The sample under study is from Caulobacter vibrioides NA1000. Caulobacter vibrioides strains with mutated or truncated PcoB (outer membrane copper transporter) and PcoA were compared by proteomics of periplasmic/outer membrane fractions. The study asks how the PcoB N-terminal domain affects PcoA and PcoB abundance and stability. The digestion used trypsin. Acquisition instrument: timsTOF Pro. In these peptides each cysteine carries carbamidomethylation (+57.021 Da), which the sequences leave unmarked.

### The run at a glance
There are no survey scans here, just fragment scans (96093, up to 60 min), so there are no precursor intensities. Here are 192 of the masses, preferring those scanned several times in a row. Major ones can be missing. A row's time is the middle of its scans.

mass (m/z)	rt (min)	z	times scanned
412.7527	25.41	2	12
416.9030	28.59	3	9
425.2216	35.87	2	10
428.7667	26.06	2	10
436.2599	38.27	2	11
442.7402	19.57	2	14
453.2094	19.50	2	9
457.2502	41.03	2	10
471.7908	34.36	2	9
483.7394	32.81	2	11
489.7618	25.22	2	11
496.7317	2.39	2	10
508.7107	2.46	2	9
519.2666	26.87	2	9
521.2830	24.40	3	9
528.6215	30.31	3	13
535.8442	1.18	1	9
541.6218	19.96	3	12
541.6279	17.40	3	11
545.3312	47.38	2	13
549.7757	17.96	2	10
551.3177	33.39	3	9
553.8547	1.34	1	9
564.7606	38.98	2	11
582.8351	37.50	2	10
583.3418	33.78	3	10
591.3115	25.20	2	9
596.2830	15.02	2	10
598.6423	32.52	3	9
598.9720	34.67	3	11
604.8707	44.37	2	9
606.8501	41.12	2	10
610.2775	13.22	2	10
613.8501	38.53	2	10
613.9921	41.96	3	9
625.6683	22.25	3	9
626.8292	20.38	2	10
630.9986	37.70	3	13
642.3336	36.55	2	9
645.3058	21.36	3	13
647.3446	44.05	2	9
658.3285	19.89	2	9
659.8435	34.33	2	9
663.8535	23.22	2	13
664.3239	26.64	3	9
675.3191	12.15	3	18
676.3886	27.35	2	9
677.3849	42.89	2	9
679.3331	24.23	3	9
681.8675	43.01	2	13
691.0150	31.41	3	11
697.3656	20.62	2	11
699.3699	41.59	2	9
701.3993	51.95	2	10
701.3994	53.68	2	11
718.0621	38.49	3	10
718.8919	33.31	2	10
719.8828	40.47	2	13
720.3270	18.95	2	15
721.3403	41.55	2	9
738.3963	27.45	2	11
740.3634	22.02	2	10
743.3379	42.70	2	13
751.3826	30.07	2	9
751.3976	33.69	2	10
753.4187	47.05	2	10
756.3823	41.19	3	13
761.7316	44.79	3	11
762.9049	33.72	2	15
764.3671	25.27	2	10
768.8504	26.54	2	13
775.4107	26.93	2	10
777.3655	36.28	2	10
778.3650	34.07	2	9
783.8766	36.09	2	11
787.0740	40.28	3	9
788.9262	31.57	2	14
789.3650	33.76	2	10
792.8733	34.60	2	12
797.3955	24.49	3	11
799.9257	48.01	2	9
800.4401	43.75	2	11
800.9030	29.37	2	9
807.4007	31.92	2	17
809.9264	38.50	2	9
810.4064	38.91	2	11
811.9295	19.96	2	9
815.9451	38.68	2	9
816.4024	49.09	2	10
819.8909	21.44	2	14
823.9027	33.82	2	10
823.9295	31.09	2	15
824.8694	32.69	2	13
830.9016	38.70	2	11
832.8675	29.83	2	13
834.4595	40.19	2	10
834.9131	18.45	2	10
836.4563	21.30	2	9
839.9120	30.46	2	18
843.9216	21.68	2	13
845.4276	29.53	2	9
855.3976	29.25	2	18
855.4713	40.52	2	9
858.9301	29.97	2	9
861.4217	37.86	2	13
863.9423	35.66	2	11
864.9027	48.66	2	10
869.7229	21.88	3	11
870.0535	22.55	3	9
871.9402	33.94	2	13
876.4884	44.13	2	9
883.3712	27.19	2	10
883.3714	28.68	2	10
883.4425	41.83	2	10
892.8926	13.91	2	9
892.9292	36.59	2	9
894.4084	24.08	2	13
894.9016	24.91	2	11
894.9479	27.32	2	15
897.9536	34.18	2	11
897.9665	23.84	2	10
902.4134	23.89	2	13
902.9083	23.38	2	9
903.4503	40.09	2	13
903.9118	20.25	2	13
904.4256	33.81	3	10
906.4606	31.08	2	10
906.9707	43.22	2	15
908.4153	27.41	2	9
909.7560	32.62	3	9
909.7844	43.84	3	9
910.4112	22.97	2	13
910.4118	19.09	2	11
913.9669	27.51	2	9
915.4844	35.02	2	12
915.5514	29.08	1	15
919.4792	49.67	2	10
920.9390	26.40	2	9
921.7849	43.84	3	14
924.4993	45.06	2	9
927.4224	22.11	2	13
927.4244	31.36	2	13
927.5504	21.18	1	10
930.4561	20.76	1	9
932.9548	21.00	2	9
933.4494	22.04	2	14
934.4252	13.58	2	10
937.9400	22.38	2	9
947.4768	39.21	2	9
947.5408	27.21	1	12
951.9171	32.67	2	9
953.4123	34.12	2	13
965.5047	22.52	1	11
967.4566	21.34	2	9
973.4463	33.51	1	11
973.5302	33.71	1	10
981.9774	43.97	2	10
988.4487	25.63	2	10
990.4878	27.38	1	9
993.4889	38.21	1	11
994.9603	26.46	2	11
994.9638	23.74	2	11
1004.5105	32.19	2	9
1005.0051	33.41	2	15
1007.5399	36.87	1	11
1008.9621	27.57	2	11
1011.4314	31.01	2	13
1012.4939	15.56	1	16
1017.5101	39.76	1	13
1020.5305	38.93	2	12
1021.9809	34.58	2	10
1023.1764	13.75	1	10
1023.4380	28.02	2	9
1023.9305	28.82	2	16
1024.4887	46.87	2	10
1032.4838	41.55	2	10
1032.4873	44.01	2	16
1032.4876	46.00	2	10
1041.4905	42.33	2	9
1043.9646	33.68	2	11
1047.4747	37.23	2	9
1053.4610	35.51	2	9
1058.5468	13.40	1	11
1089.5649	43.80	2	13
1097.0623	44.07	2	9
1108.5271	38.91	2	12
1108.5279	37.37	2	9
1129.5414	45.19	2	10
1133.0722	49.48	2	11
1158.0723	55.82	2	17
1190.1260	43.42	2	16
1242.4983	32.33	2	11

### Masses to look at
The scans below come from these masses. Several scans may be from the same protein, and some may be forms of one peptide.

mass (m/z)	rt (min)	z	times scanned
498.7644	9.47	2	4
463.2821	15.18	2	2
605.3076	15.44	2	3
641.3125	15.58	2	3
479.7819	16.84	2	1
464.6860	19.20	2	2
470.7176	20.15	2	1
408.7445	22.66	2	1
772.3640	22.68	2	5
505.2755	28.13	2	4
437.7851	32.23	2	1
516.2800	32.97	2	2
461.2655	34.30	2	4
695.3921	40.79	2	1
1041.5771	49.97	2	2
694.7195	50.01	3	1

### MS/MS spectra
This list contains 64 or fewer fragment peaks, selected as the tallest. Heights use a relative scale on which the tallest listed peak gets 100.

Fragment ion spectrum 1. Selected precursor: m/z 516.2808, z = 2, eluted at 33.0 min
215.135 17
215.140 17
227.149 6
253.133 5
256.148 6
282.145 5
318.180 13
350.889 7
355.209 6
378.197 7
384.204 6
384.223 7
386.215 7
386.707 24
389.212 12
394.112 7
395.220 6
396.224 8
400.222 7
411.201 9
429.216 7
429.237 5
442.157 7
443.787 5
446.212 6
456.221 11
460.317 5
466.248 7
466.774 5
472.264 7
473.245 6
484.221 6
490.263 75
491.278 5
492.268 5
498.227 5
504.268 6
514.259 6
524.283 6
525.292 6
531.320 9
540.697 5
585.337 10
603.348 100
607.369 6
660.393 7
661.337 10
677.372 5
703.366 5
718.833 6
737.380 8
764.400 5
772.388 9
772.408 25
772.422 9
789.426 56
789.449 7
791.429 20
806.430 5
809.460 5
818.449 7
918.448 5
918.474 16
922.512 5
Sequence: LEWLTANGK
Posterior probability: 0.99
Close rivals: none
From: UvrABC system protein B (uvrB, A0A0H3CCA9)
Explained peaks:
mz,ion
215.140,a_2
318.180,y_3
386.215,y_7-H2O++
386.707,y_7-NH3++
389.212,y_4
395.220,y_7++
400.222,int. LTAN
411.201,b_3-H2O
429.216,b_3
490.263,y_5
524.283,b_4-H2O
585.337,y_6-H2O
603.348,y_6
772.408,y_7-NH3
789.426,y_7
918.474,y_8

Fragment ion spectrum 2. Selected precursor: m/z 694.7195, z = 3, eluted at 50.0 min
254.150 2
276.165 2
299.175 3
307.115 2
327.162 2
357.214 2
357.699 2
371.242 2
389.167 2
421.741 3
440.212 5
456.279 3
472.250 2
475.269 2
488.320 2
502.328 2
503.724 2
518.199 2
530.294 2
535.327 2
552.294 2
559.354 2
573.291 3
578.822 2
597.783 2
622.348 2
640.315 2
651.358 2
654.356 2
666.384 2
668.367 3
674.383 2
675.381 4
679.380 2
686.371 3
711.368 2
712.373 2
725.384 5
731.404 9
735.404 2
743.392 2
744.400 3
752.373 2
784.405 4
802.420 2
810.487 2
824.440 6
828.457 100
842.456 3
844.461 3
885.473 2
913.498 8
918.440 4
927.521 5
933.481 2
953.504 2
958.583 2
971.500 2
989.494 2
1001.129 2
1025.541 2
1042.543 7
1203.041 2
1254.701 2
Sequence: LASVSDIGVAEIVPGDAVLTR
Posterior probability: 0.99
Close rivals: none
From: Phenylalanine-4-hydroxylase (phhA, Q9A7V7)
Explained peaks:
mz,ion
254.150,b_3-H2O
276.165,y_2
357.699,y_7-NH3++
371.242,y_3-H2O
389.167,int. SVSD
440.212,int. PGDAV
488.320,y_4
559.354,y_5
573.291,b_6
668.367,b_7-H2O
674.383,y_6
686.371,b_7
725.384,b_8-H2O
731.404,y_7
743.392,b_8
824.440,b_9-H2O
828.457,y_8
842.456,b_9
913.498,b_10
927.521,y_9
1042.543,b_11
1254.701,b_13

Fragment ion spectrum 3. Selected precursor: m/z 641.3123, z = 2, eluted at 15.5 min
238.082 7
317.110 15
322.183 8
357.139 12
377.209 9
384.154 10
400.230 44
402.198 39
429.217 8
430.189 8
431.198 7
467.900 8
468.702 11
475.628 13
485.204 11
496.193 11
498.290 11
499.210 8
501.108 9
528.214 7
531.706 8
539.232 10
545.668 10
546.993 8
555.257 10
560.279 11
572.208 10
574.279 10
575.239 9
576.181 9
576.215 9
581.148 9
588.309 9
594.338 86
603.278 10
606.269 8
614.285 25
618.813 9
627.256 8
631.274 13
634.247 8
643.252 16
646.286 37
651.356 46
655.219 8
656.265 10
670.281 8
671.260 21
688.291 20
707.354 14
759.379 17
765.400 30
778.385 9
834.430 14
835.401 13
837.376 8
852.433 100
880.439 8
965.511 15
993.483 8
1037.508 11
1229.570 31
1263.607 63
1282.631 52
Sequence: SGDGLSNGPPPGAR
Posterior probability: 0.90
Close rivals: none
From: Phenylalanine-4-hydroxylase (phhA, Q9A7V7)
Explained peaks:
mz,ion
317.110,b_4
400.230,y_4
402.198,a_5
430.189,b_5
499.210,b_6-H2O
560.279,y_12-H2O++
594.338,y_6
603.278,a_7
631.274,b_7
651.356,y_7
670.281,b_8-H2O
671.260,b_8-NH3
688.291,b_8
765.400,y_8
834.430,y_9-H2O
835.401,y_9-NH3
852.433,y_9
965.511,y_10

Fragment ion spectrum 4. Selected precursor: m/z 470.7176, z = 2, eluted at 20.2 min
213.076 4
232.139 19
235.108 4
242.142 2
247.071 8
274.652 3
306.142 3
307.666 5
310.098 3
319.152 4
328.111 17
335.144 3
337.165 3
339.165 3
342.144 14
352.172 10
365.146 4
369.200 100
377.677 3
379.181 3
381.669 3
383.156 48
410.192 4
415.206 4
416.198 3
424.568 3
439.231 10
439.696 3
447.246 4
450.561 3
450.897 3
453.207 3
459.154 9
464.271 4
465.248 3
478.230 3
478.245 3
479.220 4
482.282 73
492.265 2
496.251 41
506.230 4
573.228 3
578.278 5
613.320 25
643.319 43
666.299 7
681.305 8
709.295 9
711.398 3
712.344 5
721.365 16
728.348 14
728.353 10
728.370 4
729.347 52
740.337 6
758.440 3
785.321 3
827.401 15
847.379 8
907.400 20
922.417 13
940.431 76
Sequence: [Gln->pyro-Glu]-QTDMLHGR
Posterior probability: 0.99
Close rivals: none
From: Phenylalanine-4-hydroxylase (phhA, Q9A7V7)
Explained peaks:
mz,ion
232.139,y_2
310.098,b_3-H2O
328.111,b_3
352.172,y_3-NH3
369.200,y_3
415.206,y_7++
459.154,b_4
464.271,y_4-H2O
465.248,y_4-NH3
482.282,y_4
613.320,y_5
681.305,a_6
709.295,b_6
728.353,y_6
940.431,parent
Probably co-isolated: NPSFGTYR, 2+, precursor 471.23. Ions: y_3 439.231, y_4 496.251, y_5 643.319, y_7 827.401

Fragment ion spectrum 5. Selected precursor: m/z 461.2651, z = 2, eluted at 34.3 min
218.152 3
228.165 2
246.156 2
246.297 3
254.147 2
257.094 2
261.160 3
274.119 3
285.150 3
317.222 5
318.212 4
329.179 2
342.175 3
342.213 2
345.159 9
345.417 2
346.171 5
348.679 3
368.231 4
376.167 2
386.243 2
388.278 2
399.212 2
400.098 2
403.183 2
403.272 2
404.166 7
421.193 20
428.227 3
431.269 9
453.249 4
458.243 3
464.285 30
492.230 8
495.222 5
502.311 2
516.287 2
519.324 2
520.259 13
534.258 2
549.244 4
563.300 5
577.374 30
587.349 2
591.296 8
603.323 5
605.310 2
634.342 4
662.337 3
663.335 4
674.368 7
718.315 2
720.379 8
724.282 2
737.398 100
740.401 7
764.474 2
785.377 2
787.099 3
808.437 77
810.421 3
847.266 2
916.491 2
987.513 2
Sequence: LACLFVAK
Posterior probability: 0.99
Close rivals: none
From: HAD superfamily sugar phosphatase (CCNA_00742, A0A0H3C7P2)
Explained peaks:
mz,ion
218.152,y_2
261.160,int. LF
274.119,int. CL
317.222,y_3
345.159,b_3
421.193,int. CLF
458.243,b_4
464.285,y_4
492.230,int. ACLF
520.259,int. CLFV
577.374,y_5
605.310,b_5
720.379,y_6-NH3
737.398,y_6
808.437,y_7

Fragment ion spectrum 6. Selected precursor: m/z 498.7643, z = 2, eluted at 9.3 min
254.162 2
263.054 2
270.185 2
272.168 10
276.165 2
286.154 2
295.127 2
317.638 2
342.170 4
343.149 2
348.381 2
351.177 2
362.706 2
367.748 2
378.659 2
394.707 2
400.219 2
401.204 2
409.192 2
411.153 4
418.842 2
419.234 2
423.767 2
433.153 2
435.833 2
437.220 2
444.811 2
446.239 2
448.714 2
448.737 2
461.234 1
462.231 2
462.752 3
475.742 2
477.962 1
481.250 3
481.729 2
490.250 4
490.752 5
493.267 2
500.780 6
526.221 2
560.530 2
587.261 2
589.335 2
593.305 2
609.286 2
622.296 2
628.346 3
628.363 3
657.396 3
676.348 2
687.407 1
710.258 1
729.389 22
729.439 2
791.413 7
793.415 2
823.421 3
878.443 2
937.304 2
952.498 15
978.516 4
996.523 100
Sequence: not identified

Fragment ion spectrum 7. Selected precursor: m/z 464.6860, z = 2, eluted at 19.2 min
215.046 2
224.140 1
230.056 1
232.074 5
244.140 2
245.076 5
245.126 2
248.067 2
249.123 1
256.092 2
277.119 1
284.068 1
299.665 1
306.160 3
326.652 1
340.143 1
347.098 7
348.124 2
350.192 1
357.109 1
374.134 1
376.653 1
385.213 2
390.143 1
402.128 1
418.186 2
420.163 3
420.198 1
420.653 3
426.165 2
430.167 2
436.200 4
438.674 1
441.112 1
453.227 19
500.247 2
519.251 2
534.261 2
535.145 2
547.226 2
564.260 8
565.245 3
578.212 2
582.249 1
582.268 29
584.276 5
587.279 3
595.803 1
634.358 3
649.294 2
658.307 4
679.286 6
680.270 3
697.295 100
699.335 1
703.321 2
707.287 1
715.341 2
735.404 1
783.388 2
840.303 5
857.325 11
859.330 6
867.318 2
Sequence: ACDEFMR
Posterior probability: 0.99
Close rivals: none
From: Phenylalanine-4-hydroxylase (phhA, Q9A7V7)
Explained peaks:
mz,ion
232.074,b_2
245.076,int. DE
249.123,int. EF-CO
277.119,int. EF
306.160,y_2
340.143,y_5-H2O++
347.098,b_3
420.163,y_6-H2O++
420.653,y_6-NH3++
436.200,y_3-NH3
453.227,y_3
564.260,y_4-H2O
565.245,y_4-NH3
582.268,y_4
679.286,y_5-H2O
680.270,y_5-NH3
697.295,y_5
840.303,y_6-NH3
857.325,y_6

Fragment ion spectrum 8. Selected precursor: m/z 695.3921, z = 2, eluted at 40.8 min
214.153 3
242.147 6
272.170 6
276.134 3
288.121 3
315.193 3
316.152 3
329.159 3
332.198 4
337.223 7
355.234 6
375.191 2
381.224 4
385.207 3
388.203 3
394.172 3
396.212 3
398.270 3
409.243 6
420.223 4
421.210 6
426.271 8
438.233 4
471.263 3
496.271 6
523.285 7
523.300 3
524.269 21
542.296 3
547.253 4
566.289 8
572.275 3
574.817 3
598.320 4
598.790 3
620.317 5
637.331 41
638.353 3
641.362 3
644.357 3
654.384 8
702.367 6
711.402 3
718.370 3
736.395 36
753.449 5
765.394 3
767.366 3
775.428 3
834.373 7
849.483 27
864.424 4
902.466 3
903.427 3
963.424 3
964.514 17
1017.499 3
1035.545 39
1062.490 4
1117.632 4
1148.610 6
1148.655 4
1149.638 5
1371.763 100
Sequence: QLIADLVAQQYK
Posterior probability: 0.99
Close rivals: none
From: UvrABC system protein B (uvrB, A0A0H3CCA9)
Explained peaks:
mz,ion
214.153,a_2
242.147,b_2
337.223,b_3-H2O
355.234,b_3
409.243,b_4-NH3
420.223,y_3-H2O
421.210,y_3-NH3
426.271,b_4
438.233,y_3
523.285,b_5-H2O
524.269,b_5-NH3
566.289,y_4
574.817,y_10++
637.331,y_5
654.384,b_6
736.395,y_6
753.449,b_7
849.483,y_7
964.514,y_8
1035.545,y_9
1148.610,y_10

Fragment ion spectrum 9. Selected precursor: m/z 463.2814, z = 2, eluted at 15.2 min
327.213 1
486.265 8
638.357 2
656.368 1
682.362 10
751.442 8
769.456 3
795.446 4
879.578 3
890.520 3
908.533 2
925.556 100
Sequence: LLGRPVDR
Posterior probability: 0.90
Close rivals: none
From: HAD superfamily sugar phosphatase (CCNA_00742, A0A0H3C7P2)
Explained peaks:
mz,ion
327.213,int. LGR
486.265,y_4
682.362,y_6-NH3
751.442,b_7
795.446,y_7-NH3
925.556,parent

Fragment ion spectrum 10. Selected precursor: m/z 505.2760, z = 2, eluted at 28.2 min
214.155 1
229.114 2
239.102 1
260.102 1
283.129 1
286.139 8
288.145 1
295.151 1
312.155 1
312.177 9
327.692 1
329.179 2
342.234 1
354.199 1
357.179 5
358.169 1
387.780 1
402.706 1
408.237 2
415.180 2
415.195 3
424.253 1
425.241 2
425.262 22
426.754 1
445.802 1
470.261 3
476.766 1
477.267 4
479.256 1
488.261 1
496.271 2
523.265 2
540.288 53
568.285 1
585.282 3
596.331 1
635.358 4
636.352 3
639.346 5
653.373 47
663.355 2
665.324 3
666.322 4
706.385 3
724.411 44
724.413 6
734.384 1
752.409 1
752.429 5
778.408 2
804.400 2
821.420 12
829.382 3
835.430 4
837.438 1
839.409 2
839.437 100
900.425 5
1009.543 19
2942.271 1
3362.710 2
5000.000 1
Sequence: GLDALDLHR
Posterior probability: 0.99
Close rivals: none
From: Phenylalanine-4-hydroxylase (phhA, Q9A7V7)
Explained peaks:
mz,ion
286.139,b_3
295.151,y_2-NH3
312.177,y_2
329.179,a_4
354.199,y_6-NH3++
357.179,b_4
408.237,y_3-NH3
415.180,int. DALD
425.262,y_3
470.261,b_5
476.766,y_8++
496.271,parent-H2O++
523.265,y_4-NH3
540.288,y_4
585.282,b_6
635.358,y_5-H2O
636.352,y_5-NH3
653.373,y_5
724.411,y_6
821.420,y_7-H2O
835.430,b_8
839.437,y_7
1009.543,parent

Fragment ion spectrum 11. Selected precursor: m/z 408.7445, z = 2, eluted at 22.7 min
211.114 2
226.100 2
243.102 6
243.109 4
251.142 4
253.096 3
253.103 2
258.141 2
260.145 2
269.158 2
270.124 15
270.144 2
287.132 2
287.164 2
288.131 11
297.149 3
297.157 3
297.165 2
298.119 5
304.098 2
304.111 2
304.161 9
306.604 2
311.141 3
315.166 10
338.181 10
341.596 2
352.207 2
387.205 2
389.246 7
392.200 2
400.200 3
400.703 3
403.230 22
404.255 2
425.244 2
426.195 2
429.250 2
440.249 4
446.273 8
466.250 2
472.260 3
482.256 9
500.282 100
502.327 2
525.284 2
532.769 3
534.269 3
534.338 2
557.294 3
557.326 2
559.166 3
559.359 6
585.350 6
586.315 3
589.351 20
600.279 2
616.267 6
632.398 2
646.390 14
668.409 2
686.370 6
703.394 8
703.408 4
Sequence: INSLLEK
Posterior probability: 0.95
Close rivals: none
From: Acetyltransferase component of pyruvate dehydrogenase complex (CCNA_01803, A0A0H3C893)
Explained peaks:
mz,ion
258.141,y_2-H2O
297.157,b_3-H2O
315.166,b_3
352.207,y_6++
389.246,y_3
502.327,y_4
589.351,y_5
686.370,y_6-NH3
703.394,y_6

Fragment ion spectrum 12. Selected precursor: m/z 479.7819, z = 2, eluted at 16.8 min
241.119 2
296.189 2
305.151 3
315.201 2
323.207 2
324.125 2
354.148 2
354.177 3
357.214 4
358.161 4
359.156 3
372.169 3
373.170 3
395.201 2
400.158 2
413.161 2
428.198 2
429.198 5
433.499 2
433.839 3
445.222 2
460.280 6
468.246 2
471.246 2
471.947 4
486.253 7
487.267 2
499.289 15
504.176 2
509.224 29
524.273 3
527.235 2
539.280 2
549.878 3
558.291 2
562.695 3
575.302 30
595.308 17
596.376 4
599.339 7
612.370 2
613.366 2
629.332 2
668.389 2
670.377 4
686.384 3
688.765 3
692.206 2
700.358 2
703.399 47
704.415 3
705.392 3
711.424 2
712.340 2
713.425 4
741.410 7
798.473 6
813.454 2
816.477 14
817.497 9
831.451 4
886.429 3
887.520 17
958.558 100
Sequence: AALKDLEAK
Posterior probability: 0.99
Close rivals: none
From: UvrABC system protein B (uvrB, A0A0H3CCA9)
Explained peaks:
mz,ion
357.214,int. LKD
358.161,int. DLE
429.198,int. DLEA
460.280,y_4
486.253,int. KDLE
499.289,b_5
575.302,y_5
612.370,b_6
703.399,y_6
741.410,b_7
798.473,y_7-H2O
816.477,y_7
887.520,y_8
958.558,parent

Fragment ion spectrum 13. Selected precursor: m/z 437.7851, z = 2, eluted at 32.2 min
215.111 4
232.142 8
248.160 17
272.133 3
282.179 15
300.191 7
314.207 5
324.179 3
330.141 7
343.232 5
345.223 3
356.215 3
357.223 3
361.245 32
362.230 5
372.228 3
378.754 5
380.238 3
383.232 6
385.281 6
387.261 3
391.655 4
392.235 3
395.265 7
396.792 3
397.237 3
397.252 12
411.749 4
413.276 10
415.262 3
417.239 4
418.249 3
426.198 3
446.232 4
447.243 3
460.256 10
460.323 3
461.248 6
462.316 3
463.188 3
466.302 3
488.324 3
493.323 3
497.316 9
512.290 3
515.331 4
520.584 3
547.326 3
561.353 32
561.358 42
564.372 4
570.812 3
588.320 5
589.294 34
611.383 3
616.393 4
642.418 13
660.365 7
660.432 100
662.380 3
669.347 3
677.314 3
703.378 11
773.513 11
Sequence: TLVTVLTK
Posterior probability: 0.99
Close rivals: none
From: UvrABC system protein B (uvrB, A0A0H3CCA9)
Explained peaks:
mz,ion
248.160,y_2
282.179,int. VTV-H2O
300.191,int. VTV
314.207,b_3
343.232,y_3-H2O
361.245,y_3
387.261,y_7++
413.276,int. LVTV
415.262,b_4
561.358,y_5
642.418,y_6-H2O
660.432,y_6
773.513,y_7

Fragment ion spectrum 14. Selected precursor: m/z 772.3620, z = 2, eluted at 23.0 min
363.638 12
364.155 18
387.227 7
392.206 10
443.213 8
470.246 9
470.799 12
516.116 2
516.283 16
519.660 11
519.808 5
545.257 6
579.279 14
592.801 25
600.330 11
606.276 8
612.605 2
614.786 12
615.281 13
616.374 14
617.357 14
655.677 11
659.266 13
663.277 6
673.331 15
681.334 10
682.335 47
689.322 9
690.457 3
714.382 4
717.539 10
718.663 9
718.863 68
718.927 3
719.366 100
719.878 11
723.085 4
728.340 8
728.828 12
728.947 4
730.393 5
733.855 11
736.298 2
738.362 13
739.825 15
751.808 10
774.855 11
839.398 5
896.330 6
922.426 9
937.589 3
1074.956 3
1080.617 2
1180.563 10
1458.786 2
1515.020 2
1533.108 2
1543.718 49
Sequence: none found

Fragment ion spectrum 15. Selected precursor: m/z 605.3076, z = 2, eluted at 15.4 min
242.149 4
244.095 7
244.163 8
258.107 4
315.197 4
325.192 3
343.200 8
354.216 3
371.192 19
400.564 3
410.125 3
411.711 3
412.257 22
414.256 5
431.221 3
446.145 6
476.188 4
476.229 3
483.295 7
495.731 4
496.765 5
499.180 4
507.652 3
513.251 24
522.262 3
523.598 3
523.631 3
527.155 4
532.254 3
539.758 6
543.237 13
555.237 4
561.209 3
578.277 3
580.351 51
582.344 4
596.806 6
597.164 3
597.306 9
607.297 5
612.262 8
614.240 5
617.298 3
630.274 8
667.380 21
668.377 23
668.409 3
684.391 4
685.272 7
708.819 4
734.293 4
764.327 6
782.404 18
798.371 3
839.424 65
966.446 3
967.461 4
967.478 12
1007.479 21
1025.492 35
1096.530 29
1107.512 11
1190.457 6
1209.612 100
Sequence: LAGEGDSPAPAPK
Posterior probability: 0.99
Close rivals: none
From: Acetyltransferase component of pyruvate dehydrogenase complex (CCNA_01803, A0A0H3C893)
Explained peaks:
mz,ion
242.149,b_3
244.095,int. GEG
244.163,y_2
258.107,int. AGE
315.197,y_3
325.192,y_7-H2O++
343.200,a_4
371.192,b_4
411.711,y_9-NH3++
412.257,y_4
476.229,y_10-NH3++
483.295,y_5
513.251,y_11++
539.758,y_12-H2O++
543.237,b_6
580.351,y_6
596.806,parent-NH3++
612.262,b_7-H2O
630.274,b_7
667.380,y_7
782.404,y_8
798.371,b_9
839.424,y_9
966.446,b_11
1007.479,y_11-H2O
1025.492,y_11
1096.530,y_12
1209.612,parent

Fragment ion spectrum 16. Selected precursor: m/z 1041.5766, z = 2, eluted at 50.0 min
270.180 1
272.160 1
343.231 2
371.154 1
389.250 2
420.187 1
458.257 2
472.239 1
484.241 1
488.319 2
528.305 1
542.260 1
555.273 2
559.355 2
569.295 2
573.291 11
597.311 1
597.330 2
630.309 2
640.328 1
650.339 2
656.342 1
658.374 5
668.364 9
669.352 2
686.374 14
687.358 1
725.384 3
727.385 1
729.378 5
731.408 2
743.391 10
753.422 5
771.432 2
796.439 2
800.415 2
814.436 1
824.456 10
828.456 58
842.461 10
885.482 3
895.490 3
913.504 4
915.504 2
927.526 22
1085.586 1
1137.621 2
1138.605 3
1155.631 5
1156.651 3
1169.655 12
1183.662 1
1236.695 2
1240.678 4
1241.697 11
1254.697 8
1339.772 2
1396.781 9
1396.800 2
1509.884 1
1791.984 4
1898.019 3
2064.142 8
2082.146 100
The same neutral mass as scan 2, in a different charge state and at about the same time. Recurring here: scan 2's b_9, b_10, b_13, y_4, y_5, y_7, y_8 and y_9.
Sequence: LASVSDIGVAEIVPGDAVLTR
Posterior probability: 0.99
Close rivals: none
From: Phenylalanine-4-hydroxylase (phhA, Q9A7V7)
Explained peaks:
mz,ion
270.180,int. IGV
272.160,b_3
389.250,y_3
458.257,b_5
488.319,y_4
555.273,b_6-H2O
559.355,y_5
573.291,b_6
658.374,a_7
668.364,b_7-H2O
686.374,b_7
725.384,b_8-H2O
731.408,y_7
743.391,b_8
824.456,b_9-H2O
828.456,y_8
842.461,b_9
895.490,b_10-H2O
913.504,b_10
927.526,y_9
1137.621,b_12-H2O
1155.631,b_12
1169.655,y_11
1236.695,b_13-H2O
1240.678,y_12
1254.697,b_13
1339.772,y_13
1396.781,y_14
1509.884,y_15
1898.019,y_19
2082.146,parent

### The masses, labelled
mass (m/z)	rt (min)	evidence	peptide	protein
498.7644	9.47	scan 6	no label	-
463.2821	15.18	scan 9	LLGRPVDR	HAD superfamily sugar phosphatase (A0A0H3C7P2)
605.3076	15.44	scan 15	LAGEGDSPAPAPK	Acetyltransferase component of pyruvate dehydrogenase complex (A0A0H3C893)
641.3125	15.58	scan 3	SGDGLSNGPPPGAR	phhA
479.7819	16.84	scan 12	AALKDLEAK	uvrB
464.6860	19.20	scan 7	ACDEFMR	phhA
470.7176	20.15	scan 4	[Gln->pyro-Glu]-QTDMLHGR	phhA
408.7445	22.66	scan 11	INSLLEK	Acetyltransferase component of pyruvate dehydrogenase complex (A0A0H3C893)
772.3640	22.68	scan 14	no label	-
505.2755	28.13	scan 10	GLDALDLHR	phhA
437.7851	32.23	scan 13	TLVTVLTK	uvrB
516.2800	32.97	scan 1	LEWLTANGK	uvrB
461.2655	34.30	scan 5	LACLFVAK	HAD superfamily sugar phosphatase (A0A0H3C7P2)
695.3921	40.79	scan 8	QLIADLVAQQYK	uvrB
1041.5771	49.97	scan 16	LASVSDIGVAEIVPGDAVLTR	phhA
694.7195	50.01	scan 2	LASVSDIGVAEIVPGDAVLTR	phhA

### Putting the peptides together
- Scans 1, 8, 12 and 13: 4 peptides of UvrABC system protein B (uvrB, A0A0H3CCA9). These scans cover residues 213-224, 313-321, 495-502 and 674-682 of its 749 residues.
- Scans 2, 3, 4, 7, 10 and 16: 5 peptides of Phenylalanine-4-hydroxylase (phhA, Q9A7V7). These scans cover residues 2-15, 42-65 and 256-276 of its 294 residues.
- Scans 5 and 9: 2 peptides of HAD superfamily sugar phosphatase (CCNA_00742, A0A0H3C7P2). These scans cover residues 211-218 and 240-247 of its 286 residues.
- Scans 11 and 15: 2 peptides of Acetyltransferase component of pyruvate dehydrogenase complex (CCNA_01803, A0A0H3C893). These scans cover residues 77-89 and 246-252 of its 428 residues.